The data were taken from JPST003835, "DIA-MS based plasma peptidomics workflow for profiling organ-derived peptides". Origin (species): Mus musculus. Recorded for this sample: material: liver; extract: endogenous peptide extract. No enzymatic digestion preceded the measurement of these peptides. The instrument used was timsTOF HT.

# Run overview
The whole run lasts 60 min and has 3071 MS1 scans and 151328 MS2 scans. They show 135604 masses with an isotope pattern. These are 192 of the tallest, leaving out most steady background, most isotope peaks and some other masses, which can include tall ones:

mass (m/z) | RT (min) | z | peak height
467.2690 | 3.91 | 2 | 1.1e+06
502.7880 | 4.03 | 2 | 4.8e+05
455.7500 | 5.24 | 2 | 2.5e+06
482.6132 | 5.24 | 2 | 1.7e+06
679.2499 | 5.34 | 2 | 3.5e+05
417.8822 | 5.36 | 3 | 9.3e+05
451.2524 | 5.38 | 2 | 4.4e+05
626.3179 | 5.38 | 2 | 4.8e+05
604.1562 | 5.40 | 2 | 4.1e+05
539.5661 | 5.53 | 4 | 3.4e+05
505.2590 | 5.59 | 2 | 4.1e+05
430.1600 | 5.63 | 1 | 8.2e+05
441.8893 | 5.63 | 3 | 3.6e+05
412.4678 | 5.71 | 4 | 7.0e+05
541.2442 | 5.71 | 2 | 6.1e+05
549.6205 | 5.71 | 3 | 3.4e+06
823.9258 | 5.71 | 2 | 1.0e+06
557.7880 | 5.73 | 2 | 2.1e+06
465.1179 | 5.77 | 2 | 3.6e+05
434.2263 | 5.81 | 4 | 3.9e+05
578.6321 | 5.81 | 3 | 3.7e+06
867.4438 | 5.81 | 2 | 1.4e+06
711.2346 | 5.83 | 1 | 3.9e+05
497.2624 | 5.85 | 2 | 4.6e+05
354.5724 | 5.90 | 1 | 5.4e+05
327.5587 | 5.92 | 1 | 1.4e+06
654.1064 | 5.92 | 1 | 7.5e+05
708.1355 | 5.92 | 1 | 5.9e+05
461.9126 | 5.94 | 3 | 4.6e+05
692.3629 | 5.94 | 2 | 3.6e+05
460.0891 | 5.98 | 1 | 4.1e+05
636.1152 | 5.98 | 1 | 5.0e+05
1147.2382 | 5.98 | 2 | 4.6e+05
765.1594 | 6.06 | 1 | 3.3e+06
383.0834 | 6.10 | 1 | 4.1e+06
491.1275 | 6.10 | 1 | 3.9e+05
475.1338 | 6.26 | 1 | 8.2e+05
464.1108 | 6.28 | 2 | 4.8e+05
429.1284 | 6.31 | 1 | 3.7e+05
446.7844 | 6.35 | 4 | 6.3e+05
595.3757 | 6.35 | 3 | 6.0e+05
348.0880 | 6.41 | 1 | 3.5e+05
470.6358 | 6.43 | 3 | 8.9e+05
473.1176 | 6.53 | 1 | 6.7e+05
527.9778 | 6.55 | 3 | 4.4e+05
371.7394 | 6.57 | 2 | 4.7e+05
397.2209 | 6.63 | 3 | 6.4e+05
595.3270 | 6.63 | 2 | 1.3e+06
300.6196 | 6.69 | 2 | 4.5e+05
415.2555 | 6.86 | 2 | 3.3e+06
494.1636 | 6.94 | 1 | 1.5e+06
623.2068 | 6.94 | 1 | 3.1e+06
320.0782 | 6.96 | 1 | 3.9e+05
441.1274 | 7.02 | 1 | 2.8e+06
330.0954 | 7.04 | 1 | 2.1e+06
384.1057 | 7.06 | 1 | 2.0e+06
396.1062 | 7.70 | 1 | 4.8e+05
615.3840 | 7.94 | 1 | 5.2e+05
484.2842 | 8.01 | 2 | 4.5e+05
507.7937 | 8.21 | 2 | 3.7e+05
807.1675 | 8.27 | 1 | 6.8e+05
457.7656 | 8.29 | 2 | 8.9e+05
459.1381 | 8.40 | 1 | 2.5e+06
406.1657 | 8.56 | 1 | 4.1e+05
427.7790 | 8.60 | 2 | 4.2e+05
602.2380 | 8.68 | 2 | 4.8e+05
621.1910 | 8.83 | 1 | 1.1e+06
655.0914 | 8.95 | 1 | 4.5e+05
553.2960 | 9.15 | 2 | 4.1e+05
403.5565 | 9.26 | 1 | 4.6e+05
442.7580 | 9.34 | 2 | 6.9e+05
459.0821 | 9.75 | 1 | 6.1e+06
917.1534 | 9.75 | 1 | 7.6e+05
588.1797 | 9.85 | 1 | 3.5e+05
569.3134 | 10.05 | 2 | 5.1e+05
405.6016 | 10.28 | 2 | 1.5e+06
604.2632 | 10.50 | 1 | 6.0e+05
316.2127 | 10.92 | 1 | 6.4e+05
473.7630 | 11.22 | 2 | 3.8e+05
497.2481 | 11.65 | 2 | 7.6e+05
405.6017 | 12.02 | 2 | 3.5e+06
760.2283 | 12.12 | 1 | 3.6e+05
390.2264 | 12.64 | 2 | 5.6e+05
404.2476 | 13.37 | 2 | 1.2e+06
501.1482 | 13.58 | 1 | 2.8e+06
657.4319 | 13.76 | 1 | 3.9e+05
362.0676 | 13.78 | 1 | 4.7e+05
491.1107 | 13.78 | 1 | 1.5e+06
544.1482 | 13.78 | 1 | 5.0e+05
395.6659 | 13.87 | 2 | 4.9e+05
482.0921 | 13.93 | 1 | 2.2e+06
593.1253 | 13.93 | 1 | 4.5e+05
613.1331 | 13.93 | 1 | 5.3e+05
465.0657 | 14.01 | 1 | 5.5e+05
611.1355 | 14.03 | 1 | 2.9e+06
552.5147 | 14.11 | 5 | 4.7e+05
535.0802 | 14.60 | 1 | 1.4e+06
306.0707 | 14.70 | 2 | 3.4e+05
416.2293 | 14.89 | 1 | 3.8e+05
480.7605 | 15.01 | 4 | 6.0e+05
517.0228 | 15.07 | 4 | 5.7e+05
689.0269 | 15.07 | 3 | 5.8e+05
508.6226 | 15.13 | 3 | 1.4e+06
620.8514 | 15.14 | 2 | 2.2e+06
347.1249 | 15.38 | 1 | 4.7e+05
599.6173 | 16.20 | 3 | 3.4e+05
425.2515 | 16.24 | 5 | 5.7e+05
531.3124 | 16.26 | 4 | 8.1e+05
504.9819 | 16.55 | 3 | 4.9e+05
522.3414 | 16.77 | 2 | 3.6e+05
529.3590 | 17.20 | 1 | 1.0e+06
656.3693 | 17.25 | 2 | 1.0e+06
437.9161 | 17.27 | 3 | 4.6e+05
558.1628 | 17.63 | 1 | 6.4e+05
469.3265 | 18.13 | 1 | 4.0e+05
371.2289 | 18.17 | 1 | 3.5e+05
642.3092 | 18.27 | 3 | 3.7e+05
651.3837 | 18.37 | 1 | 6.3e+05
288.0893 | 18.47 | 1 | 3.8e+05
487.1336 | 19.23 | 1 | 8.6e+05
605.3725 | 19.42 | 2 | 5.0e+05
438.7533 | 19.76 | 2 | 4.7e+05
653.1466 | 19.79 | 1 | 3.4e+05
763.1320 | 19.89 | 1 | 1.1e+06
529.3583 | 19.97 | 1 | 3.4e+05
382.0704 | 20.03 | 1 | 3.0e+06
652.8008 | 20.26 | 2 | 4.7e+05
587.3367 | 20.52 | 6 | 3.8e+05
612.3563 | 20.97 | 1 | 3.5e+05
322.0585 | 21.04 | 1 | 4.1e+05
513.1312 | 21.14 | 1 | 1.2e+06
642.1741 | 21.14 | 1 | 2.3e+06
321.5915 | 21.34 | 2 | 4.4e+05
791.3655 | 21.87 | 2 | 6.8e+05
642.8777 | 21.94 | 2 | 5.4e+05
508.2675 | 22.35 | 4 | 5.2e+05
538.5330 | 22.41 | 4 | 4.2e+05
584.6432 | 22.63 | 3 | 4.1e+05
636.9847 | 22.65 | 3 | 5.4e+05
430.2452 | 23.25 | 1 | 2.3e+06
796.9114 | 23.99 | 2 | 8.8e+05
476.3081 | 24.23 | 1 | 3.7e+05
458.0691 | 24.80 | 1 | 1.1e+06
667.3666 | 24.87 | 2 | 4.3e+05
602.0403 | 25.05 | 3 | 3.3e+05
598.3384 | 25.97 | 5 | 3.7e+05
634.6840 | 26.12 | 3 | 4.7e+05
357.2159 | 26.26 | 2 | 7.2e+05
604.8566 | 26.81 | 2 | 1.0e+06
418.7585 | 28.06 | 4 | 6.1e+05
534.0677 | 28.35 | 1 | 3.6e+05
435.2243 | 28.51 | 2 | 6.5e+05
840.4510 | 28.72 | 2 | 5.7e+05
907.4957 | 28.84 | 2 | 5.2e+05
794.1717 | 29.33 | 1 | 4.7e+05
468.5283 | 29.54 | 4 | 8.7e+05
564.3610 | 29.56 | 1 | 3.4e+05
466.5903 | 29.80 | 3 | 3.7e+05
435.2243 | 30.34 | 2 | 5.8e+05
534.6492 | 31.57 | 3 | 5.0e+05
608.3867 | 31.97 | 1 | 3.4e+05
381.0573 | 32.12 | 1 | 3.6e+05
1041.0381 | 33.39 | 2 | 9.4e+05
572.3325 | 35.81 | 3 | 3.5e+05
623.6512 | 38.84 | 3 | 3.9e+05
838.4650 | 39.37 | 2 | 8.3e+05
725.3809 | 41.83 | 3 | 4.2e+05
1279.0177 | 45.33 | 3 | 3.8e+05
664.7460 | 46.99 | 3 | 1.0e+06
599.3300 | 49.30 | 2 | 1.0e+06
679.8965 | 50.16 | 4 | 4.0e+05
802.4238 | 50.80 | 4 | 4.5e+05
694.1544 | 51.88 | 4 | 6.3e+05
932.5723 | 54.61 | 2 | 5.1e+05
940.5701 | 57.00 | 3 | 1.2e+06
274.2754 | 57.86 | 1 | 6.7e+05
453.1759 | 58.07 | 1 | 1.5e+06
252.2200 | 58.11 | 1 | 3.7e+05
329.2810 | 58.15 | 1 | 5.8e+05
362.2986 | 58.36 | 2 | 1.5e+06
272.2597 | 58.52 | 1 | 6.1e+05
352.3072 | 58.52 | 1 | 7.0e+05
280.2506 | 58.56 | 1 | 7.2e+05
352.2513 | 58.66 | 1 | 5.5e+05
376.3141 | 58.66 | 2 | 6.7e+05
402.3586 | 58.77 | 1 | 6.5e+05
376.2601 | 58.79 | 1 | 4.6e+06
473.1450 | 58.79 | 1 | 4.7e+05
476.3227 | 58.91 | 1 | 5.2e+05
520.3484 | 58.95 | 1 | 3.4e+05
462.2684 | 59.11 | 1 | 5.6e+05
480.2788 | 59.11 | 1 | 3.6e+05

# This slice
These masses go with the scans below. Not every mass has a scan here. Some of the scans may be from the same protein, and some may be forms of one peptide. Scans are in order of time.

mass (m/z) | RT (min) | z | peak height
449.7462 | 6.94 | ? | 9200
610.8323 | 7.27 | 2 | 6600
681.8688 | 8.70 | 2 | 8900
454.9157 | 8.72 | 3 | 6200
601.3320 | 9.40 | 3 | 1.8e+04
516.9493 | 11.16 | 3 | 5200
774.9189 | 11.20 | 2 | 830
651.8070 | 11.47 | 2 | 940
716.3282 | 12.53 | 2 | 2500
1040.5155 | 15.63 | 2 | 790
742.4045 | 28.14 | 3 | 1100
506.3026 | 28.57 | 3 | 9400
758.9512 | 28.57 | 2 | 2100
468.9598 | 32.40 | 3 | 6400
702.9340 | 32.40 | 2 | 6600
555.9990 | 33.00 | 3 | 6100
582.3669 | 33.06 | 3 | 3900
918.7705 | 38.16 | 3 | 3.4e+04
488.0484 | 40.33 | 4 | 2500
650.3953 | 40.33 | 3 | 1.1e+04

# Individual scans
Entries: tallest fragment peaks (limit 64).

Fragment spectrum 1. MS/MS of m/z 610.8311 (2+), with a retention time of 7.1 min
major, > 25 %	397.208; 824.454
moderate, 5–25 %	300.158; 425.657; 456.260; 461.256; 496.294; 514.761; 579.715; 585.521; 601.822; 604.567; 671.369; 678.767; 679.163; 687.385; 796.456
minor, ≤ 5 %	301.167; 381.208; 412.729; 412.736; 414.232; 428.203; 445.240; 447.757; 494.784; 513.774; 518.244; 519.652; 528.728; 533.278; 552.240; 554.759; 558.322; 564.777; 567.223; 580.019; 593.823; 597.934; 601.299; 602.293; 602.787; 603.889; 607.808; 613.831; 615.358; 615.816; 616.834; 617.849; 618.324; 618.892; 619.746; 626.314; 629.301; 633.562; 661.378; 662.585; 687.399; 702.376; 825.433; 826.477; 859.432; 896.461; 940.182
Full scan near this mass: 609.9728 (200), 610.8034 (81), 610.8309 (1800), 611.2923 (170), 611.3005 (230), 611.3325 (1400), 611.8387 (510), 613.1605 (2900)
Best candidate: RPAPPPAHPPPS (high)
Interpreted peaks: y3 = 300.16, y4 = 397.21, y9 = 896.46, b7 = 687.40, b8 = 824.45, b8²⁺ = 412.73, b9²⁺ = 461.26, a8 = 796.46, p-H2O²⁺ = 601.82

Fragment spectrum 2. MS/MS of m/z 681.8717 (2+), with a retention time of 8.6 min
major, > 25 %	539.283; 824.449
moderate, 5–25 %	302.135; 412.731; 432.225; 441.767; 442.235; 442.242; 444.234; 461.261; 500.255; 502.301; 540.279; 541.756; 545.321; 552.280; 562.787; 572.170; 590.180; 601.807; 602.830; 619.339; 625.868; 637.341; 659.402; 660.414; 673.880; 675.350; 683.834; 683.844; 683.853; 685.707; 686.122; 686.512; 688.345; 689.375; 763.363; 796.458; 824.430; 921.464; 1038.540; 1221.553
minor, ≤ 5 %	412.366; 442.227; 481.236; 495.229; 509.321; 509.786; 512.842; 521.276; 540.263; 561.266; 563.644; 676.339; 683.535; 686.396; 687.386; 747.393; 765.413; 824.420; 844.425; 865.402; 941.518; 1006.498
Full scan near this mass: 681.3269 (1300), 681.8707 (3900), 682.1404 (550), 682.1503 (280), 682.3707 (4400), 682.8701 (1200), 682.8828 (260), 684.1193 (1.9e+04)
Relative to scan 1, the neutral mass is about 142.08 Da heavier. Shared peaks include that scan's b7, b8, b8²⁺ and b9²⁺. Moved by the same mass: scan 1's y4 to 539.28 (y6 here), y9 to 1038.54 (y11 here).
Best candidate: RPAPPPAHPPPSAA (very high)
Interpreted peaks: y5 = 442.23, y6 = 539.28, y7 = 676.34, y8 = 747.39, y9 = 844.43, y11 = 1038.54, b7 = 687.39, b8 = 824.45, b8²⁺ = 412.73, b9²⁺ = 461.26, b10²⁺ = 509.79, b13²⁺ = 637.34, y6-H2O = 521.28, a7 = 659.40, a8 = 796.46

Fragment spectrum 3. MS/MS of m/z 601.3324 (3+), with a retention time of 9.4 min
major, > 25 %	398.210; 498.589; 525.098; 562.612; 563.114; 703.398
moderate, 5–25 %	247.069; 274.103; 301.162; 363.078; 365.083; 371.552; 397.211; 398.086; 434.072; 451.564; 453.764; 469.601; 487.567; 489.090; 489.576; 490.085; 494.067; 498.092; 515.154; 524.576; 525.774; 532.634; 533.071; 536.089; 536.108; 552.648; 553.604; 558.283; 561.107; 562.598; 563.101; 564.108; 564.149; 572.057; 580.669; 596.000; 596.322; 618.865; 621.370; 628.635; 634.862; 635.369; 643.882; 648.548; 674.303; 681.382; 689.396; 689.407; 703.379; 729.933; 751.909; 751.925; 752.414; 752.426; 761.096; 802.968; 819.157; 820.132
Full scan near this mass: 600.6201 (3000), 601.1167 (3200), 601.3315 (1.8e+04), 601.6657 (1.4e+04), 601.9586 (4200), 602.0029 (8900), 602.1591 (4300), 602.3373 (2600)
Against scan 1, the neutral mass is about 581.33 Da heavier. Shared peaks include scan 1's y4. Moved by the same mass, divided by the ion's charge: scan 1's b8²⁺ to 703.40 (b14²⁺ here), b9²⁺ to 751.93 (b15²⁺ here).
Best candidate: AARPVSRPAPPPAHPPPS (high)
Interpreted peaks: y4 = 397.21, y15²⁺ = 752.41, b9²⁺ = 453.76, b13²⁺ = 634.86, b14²⁺ = 703.40, b15²⁺ = 751.93, b15²⁺+i = 752.43

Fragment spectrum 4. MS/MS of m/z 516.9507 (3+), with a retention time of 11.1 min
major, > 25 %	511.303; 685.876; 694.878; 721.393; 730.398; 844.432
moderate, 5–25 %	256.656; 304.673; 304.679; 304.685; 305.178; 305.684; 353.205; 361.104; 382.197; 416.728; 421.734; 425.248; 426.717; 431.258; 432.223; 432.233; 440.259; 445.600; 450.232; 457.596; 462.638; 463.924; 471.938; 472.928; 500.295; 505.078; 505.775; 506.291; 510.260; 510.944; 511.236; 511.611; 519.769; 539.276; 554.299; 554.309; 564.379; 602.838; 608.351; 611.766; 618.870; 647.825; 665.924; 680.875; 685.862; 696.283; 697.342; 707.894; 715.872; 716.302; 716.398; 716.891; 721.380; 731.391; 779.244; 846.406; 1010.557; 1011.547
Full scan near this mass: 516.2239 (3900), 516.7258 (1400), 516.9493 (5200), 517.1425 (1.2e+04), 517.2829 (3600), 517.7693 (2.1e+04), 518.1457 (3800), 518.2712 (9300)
Against scan 2, this peptide measures about 186.10 Da heavier. Shared peaks include scan 2's y6 and y9. Moved by the same mass, divided by the ion's charge: scan 2's b8 to 1010.56 (b10 here), b8²⁺ to 505.78 (b10²⁺ here), b9²⁺ to 554.31 (b11²⁺ here), b10²⁺ to 602.84 (b12²⁺ here), b13²⁺ to 730.40 (b15²⁺ here).
Best candidate: VSRPAPPPAHPPPSAA (very high)
Interpreted peaks: y6 = 539.28, y9 = 844.43, y11²⁺ = 519.77, b4 = 440.26, b5 = 511.30, b6 = 608.35, b6²⁺ = 304.68, b7²⁺ = 353.21, b10 = 1010.56, b10²⁺ = 505.78, b11²⁺ = 554.31, b12²⁺ = 602.84, b14²⁺ = 694.88, b15²⁺ = 730.40, b14-H2O²⁺ = 685.88, b15-H2O²⁺ = 721.39, p-H2O³⁺ = 510.94, internal PPPSA = 450.23

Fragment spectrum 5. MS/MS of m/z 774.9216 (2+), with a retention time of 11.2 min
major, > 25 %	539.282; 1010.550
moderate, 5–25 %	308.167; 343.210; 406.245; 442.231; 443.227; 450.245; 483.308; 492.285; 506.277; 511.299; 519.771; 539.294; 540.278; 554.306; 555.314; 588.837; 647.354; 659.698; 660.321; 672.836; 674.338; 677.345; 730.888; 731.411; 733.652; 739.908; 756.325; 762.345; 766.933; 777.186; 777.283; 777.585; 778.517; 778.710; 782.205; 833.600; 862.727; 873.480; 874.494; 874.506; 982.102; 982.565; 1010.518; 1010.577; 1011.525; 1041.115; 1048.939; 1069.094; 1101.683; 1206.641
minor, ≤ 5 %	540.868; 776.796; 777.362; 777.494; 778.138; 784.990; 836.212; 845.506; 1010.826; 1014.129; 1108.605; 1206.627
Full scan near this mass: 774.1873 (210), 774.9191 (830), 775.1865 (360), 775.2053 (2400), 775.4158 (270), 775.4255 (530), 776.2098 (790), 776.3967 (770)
Same neutral mass as scan 4, at another charge and at about the same time. Recurring here: scan 4's b5, b10, b11²⁺, y6 and y11²⁺.
Best candidate: VSRPAPPPAHPPPSAA (high)
Interpreted peaks: y5 = 442.23, y6 = 539.28, y11²⁺ = 519.77, y13 = 1206.63, b3 = 343.21, b5 = 511.30, b10 = 1010.55, b11²⁺ = 554.31

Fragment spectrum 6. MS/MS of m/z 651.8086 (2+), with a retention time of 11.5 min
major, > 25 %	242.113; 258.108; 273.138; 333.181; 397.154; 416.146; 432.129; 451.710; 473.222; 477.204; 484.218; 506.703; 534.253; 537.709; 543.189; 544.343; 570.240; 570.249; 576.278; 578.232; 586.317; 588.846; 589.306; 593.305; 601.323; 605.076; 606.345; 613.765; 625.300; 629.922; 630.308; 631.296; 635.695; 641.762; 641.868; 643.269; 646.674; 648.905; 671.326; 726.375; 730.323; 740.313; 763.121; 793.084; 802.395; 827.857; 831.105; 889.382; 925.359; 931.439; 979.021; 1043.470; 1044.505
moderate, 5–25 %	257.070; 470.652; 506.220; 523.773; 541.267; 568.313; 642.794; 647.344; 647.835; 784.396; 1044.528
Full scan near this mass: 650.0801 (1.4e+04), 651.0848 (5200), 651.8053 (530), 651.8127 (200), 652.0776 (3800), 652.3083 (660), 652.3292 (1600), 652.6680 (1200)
Best candidate: EELESEPGVAKD (high)
Interpreted peaks: y3 = 333.18, y6 = 586.32, y8 = 802.40, y9 = 931.44, y10 = 1044.53, y6-H2O = 568.31, y8-H2O = 784.40, b5-H2O = 570.24, b11-H2O²⁺ = 576.28, p-H2O²⁺ = 642.79

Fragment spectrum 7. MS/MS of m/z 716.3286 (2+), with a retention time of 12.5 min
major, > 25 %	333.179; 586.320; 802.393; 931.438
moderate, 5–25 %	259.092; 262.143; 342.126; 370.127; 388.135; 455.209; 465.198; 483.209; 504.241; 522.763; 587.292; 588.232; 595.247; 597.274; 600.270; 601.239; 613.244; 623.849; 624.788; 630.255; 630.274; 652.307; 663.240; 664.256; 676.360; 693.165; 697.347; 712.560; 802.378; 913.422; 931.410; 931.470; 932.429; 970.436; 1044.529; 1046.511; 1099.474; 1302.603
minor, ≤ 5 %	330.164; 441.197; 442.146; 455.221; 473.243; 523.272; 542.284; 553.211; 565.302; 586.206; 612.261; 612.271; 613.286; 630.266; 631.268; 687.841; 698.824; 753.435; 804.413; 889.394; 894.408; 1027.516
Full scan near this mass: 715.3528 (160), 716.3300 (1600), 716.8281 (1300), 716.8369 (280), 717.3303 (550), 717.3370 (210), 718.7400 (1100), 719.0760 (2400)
Relative to scan 6, this peptide measures about 129.04 Da heavier. The peaks in common include that scan's y3, y6, y8, y9 and y10.
Best candidate: EEELESEPGVAKD (very high)
Interpreted peaks: y2 = 262.14, y3 = 333.18, y6 = 586.32, y8 = 802.39, y9 = 931.44, y10 = 1044.53, y10²⁺ = 522.76, y11²⁺ = 587.29, y12 = 1302.60, b2 = 259.09, b3 = 388.14, b5 = 630.27, b10 = 1099.47, y7-H2O = 697.35, y9-H2O = 913.42, b3-H2O = 370.13, b4-H2O = 483.21, b5-H2O = 612.26, internal LES = 330.16

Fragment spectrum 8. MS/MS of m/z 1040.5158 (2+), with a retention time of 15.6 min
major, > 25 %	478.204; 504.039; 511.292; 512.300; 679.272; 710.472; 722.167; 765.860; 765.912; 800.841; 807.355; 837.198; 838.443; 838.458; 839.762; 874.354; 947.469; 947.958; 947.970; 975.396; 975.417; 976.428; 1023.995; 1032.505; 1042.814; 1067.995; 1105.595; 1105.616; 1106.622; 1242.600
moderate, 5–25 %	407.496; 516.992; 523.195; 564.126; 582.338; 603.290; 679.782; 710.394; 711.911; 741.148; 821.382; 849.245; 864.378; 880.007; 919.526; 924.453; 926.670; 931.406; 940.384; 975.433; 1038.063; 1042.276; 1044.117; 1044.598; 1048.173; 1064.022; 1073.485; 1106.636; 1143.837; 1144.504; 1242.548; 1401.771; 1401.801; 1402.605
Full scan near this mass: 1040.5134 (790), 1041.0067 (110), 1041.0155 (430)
Best candidate: FSGGNSEPAQPAVQQAPARPA (high)
Interpreted peaks: y6 = 582.34, y7 = 710.39, y8 = 838.46, y11 = 1105.62, y14 = 1401.77, y15²⁺ = 765.91, b7 = 679.27, b10 = 975.42, b19²⁺ = 947.47, b19²⁺+i = 947.97, y11+i = 1106.62

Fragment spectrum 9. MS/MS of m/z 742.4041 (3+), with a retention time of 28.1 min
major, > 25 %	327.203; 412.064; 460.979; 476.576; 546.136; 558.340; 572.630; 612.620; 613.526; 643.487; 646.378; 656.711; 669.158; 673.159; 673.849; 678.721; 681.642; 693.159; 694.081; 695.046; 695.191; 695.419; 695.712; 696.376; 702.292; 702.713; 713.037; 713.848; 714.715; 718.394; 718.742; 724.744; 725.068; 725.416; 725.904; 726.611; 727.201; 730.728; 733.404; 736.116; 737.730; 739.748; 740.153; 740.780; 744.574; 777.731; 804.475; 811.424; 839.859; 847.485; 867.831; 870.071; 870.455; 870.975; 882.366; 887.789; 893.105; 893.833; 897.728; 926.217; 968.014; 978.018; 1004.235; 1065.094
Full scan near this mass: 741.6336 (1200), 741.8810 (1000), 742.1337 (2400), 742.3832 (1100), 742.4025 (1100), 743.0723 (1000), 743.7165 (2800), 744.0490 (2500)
Best candidate: AAKVDLSTSTDWKEAKSFLK (low); PGTTKVHALKKM[+15.9949]LLDQGGFAP (very low)
Different peptides fit this precursor.
Interpreted peaks (best match): y15²⁺ = 870.98, y17²⁺ = 978.02, y7-H2O = 804.48

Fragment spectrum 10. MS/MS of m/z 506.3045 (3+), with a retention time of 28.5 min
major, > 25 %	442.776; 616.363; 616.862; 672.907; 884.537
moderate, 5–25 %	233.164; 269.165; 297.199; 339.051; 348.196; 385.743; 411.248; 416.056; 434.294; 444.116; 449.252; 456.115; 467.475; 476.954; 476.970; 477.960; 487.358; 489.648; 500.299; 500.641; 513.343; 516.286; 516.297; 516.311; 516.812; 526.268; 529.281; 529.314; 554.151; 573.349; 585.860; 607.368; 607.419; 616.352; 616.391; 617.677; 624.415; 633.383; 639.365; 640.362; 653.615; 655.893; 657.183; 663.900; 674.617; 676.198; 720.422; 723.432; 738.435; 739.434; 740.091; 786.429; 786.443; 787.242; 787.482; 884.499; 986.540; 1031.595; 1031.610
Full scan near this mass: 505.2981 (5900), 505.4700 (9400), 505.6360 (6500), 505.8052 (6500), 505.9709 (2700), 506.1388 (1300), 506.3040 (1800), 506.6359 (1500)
Best candidate: ATLSLFPYHKIVK (very high)
Interpreted peaks: y4 = 487.36, y5 = 624.42, y6 = 787.48, y7 = 884.54, y7²⁺ = 442.78, y8 = 1031.61, y8²⁺ = 516.31, y10²⁺ = 616.36, y10³⁺ = 411.25, y11²⁺ = 672.91, y12²⁺ = 723.43, y10-H2O²⁺ = 607.37, y11-H2O²⁺ = 663.90, p-H2O³⁺ = 500.30, internal PYHKI = 639.37, internal PYHKIV = 738.44, y8²⁺+i = 516.81

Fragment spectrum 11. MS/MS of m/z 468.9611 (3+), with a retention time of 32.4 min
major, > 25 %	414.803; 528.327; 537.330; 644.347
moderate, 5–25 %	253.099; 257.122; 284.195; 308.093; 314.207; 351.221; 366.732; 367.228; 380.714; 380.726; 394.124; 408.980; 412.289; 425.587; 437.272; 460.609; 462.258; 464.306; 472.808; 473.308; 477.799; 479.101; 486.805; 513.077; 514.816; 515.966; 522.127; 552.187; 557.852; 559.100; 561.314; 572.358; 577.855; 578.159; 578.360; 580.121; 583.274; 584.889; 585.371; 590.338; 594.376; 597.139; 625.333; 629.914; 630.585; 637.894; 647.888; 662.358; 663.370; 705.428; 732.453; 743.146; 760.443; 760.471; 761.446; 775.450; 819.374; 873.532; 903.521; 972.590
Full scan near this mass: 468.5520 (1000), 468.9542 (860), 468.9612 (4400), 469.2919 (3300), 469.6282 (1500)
Best candidate: GLLKPGGHLVTLVT (high)
Interpreted peaks: b3 = 284.20, b4 = 412.29, b8 = 760.44, b8²⁺ = 380.73, b9 = 873.53, b9²⁺ = 437.27, b10 = 972.59, b10²⁺ = 486.81, b11²⁺ = 537.33, y3-H2O = 314.21, b10-H2O²⁺ = 477.80, b11-H2O²⁺ = 528.33, a8 = 732.45, internal PGGHLV = 561.31

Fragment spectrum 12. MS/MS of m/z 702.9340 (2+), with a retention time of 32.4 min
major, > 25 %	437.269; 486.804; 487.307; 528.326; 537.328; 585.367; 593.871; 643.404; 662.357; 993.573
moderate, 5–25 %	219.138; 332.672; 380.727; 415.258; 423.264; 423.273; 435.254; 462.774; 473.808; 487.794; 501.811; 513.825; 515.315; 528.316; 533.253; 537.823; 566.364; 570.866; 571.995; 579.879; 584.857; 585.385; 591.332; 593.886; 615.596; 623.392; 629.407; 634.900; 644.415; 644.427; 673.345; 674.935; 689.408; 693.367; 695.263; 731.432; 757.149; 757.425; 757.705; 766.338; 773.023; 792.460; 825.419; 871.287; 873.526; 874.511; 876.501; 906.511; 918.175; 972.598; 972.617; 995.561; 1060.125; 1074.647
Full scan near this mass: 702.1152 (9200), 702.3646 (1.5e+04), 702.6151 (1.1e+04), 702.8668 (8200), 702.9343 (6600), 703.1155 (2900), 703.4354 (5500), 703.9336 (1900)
Same neutral mass as scan 11, at another charge and at about the same time. Shared peaks include that scan's b8²⁺, b9, b9²⁺, b10, b10²⁺ and b11²⁺.
Best candidate: GLLKPGGHLVTLVT (very high)
Interpreted peaks: y2 = 219.14, y10 = 993.57, b6 = 566.36, b7 = 623.39, b8²⁺ = 380.73, b9 = 873.53, b9²⁺ = 437.27, b10 = 972.60, b10²⁺ = 486.80, b11²⁺ = 537.33, b12²⁺ = 593.87, b13²⁺ = 643.40, y4-H2O = 415.26, b11-H2O²⁺ = 528.33, b12-H2O²⁺ = 584.86, b13-NH3²⁺ = 634.90, b10²⁺+i = 487.31

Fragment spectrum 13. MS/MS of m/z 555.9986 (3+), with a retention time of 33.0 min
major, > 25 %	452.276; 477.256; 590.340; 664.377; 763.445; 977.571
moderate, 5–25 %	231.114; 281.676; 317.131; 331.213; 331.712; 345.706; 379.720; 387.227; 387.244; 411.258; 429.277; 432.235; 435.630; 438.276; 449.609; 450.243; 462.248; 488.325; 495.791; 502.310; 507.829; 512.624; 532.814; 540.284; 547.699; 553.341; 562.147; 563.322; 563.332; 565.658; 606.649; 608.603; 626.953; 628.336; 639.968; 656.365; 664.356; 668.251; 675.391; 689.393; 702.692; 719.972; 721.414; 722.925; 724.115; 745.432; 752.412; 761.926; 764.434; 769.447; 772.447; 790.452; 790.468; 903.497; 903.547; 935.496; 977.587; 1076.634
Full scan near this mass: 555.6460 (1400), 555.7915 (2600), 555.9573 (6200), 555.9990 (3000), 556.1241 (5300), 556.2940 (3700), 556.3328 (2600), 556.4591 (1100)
Best candidate: KPGGHLVTLVTLRFQ (very high)
Interpreted peaks: y3 = 450.24, y4 = 563.33, y5 = 664.38, y6 = 763.45, y8 = 977.57, y9 = 1076.63, y14²⁺ = 769.45, b5 = 477.26, b6 = 590.34, b8 = 790.45, b9 = 903.55, b9²⁺ = 452.28, y3-H2O = 432.24, y6-H2O = 745.43, b8-H2O = 772.45, internal PGGHL = 462.25

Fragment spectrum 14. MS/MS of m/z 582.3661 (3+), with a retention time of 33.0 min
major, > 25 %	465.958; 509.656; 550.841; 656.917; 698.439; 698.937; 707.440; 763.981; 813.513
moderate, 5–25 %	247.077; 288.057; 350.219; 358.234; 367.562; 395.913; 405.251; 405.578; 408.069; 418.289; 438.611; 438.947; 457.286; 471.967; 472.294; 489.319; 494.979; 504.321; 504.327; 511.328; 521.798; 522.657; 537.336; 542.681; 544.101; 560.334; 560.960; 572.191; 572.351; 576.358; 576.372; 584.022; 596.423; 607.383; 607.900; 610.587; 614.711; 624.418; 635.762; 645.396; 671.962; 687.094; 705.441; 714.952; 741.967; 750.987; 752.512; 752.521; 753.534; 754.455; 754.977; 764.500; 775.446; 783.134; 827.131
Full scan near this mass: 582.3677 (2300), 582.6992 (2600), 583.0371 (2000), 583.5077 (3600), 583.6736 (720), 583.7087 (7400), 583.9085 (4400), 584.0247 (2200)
Against scan 11, this peptide measures about 340.22 Da heavier. Moved by the same mass, divided by the ion's charge: that scan's b3 to 624.42 (b6 here), b4 to 752.51 (b7 here), b8²⁺ to 550.84 (b11²⁺ here), b9²⁺ to 607.38 (b12²⁺ here), b10²⁺ to 656.92 (b13²⁺ here).
Best candidate: RLAGLLKPGGHLVTLVT (very high)
Interpreted peaks: b5 = 511.33, b6 = 624.42, b7 = 752.51, b11²⁺ = 550.84, b12²⁺ = 607.38, b13²⁺ = 656.92, b14²⁺ = 707.44, b15²⁺ = 763.98, b16²⁺ = 813.51, b14-H2O²⁺ = 698.44, b14-NH3²⁺ = 698.94, b15-H2O²⁺ = 754.98, a6 = 596.42, p-H2O³⁺ = 576.36, internal HLV = 350.22

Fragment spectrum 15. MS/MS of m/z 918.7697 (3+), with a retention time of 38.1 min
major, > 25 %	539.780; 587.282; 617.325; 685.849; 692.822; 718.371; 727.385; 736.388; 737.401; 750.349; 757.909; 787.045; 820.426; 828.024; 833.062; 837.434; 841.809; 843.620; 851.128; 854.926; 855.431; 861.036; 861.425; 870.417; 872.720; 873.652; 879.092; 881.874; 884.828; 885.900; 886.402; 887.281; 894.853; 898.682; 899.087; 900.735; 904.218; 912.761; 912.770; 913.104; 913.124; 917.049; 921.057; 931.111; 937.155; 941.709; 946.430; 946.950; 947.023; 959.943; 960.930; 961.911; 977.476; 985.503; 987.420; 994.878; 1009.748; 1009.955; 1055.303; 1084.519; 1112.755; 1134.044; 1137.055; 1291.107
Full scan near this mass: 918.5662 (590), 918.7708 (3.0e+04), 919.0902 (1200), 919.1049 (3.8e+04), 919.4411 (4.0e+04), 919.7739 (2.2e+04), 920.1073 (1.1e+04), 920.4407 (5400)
Best candidate: [+42.0106]-MEGKVYIGGEDYEKEFTPKDYLT (high)
Interpreted peaks: y6 = 736.39, y7 = 837.43, y11²⁺ = 685.85, y16²⁺ = 946.43, y18²⁺ = 1084.52, y19²⁺ = 1134.04, y22²⁺ = 1291.11, b5 = 587.28, b6 = 750.35, b9 = 977.48, b15²⁺ = 885.90, b17²⁺ = 1009.96, y6-H2O = 718.37, p-H2O³⁺ = 912.76, p-NH3³⁺ = 913.10, internal PKDYL = 617.33, b15²⁺+i = 886.40

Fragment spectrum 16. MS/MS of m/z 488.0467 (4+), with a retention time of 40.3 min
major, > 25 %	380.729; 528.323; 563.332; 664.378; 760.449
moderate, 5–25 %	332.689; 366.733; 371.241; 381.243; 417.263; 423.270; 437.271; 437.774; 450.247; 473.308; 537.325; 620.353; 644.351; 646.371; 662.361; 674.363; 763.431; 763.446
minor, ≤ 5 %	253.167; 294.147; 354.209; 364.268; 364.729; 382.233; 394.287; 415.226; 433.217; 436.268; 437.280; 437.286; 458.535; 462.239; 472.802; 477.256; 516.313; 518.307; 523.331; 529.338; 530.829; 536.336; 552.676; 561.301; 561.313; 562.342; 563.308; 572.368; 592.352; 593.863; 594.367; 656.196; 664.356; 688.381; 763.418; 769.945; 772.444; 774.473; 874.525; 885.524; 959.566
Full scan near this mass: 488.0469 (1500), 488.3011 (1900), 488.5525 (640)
Compared with scan 13, the neutral mass is about 283.18 Da heavier. Shared peaks include scan 13's y3, y4, y5 and y6. Shifted by that mass, divided by the ion's charge: that scan's b5 to 760.45 (b8 here), b9²⁺ to 593.86 (b12²⁺ here).
Best candidate: GLLKPGGHLVTLVTLRFQ (high)
Interpreted peaks: y2 = 294.15, y3 = 450.25, y4 = 563.33, y5 = 664.38, y5²⁺ = 332.69, y6 = 763.45, y6²⁺ = 382.23, b8 = 760.45, b8²⁺ = 380.73, b9²⁺ = 437.27, b11²⁺ = 537.33, b12²⁺ = 593.86, b16³⁺ = 552.68, y3-NH3 = 433.22, y5-H2O = 646.37, y8-H2O = 959.57, b4-H2O = 394.29, b11-H2O²⁺ = 528.32, internal TLR = 371.24, internal LRF = 417.26, internal TLRF = 518.31, internal PGGHLV = 561.31, b9²⁺+i = 437.77, b12²⁺+i = 594.37

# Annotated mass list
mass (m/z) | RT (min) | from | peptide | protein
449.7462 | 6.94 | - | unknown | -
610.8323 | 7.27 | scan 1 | RPAPPPAHPPPS | Chchd10
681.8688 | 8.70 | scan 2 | RPAPPPAHPPPSAA | Chchd10
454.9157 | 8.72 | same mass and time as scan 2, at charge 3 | RPAPPPAHPPPSAA | Chchd10
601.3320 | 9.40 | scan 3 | AARPVSRPAPPPAHPPPS | Chchd10
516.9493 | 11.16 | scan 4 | VSRPAPPPAHPPPSAA | Chchd10
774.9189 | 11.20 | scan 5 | VSRPAPPPAHPPPSAA | Chchd10
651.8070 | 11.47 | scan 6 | EELESEPGVAKD | Mtres1
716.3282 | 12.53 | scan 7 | EEELESEPGVAKD | Mtres1
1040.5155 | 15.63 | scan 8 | FSGGNSEPAQPAVQQAPARPA | Chchd10
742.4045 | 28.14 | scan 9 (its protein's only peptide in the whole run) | AAKVDLSTSTDWKEAKSFLK (uncertain) | Macrod1, if the peptide is right (rests on one peptide)
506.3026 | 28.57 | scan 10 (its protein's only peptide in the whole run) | ATLSLFPYHKIVK | Nrdc (rests on one peptide)
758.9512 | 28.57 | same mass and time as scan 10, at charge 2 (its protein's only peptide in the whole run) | ATLSLFPYHKIVK | Nrdc (rests on one peptide)
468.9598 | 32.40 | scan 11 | GLLKPGGHLVTLVT | Inmt
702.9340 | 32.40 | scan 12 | GLLKPGGHLVTLVT | Inmt
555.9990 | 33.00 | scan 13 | KPGGHLVTLVTLRFQ | Inmt
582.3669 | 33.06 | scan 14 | RLAGLLKPGGHLVTLVT | Inmt
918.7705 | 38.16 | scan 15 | [+42.0106]-MEGKVYIGGEDYEKEFTPKDYLT | Inmt
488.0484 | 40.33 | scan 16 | GLLKPGGHLVTLVTLRFQ | Inmt
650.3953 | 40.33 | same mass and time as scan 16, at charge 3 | GLLKPGGHLVTLVTLRFQ | Inmt

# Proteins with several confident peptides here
- Scans 1, 2, 3, 4, 5 and 8: 5 peptides of Coiled-coil-helix-coiled-coil-helix domain containing 10 (Chchd10, Q7TNL9). These scans cover residues 9-28 and 69-89 of its 138 residues.
- Scans 6 and 7: 2 peptides of Mitochondrial transcription rescue factor 1 (Mtres1, Q9CQF4). These scans cover residues 119-131 of its 240 residues.
- Scans 11, 12, 13, 14, 15 and 16: 5 peptides of Indolethylamine N-methyltransferase (Inmt, P40936). These scans cover residues 1-23 and 183-203 of its 264 residues.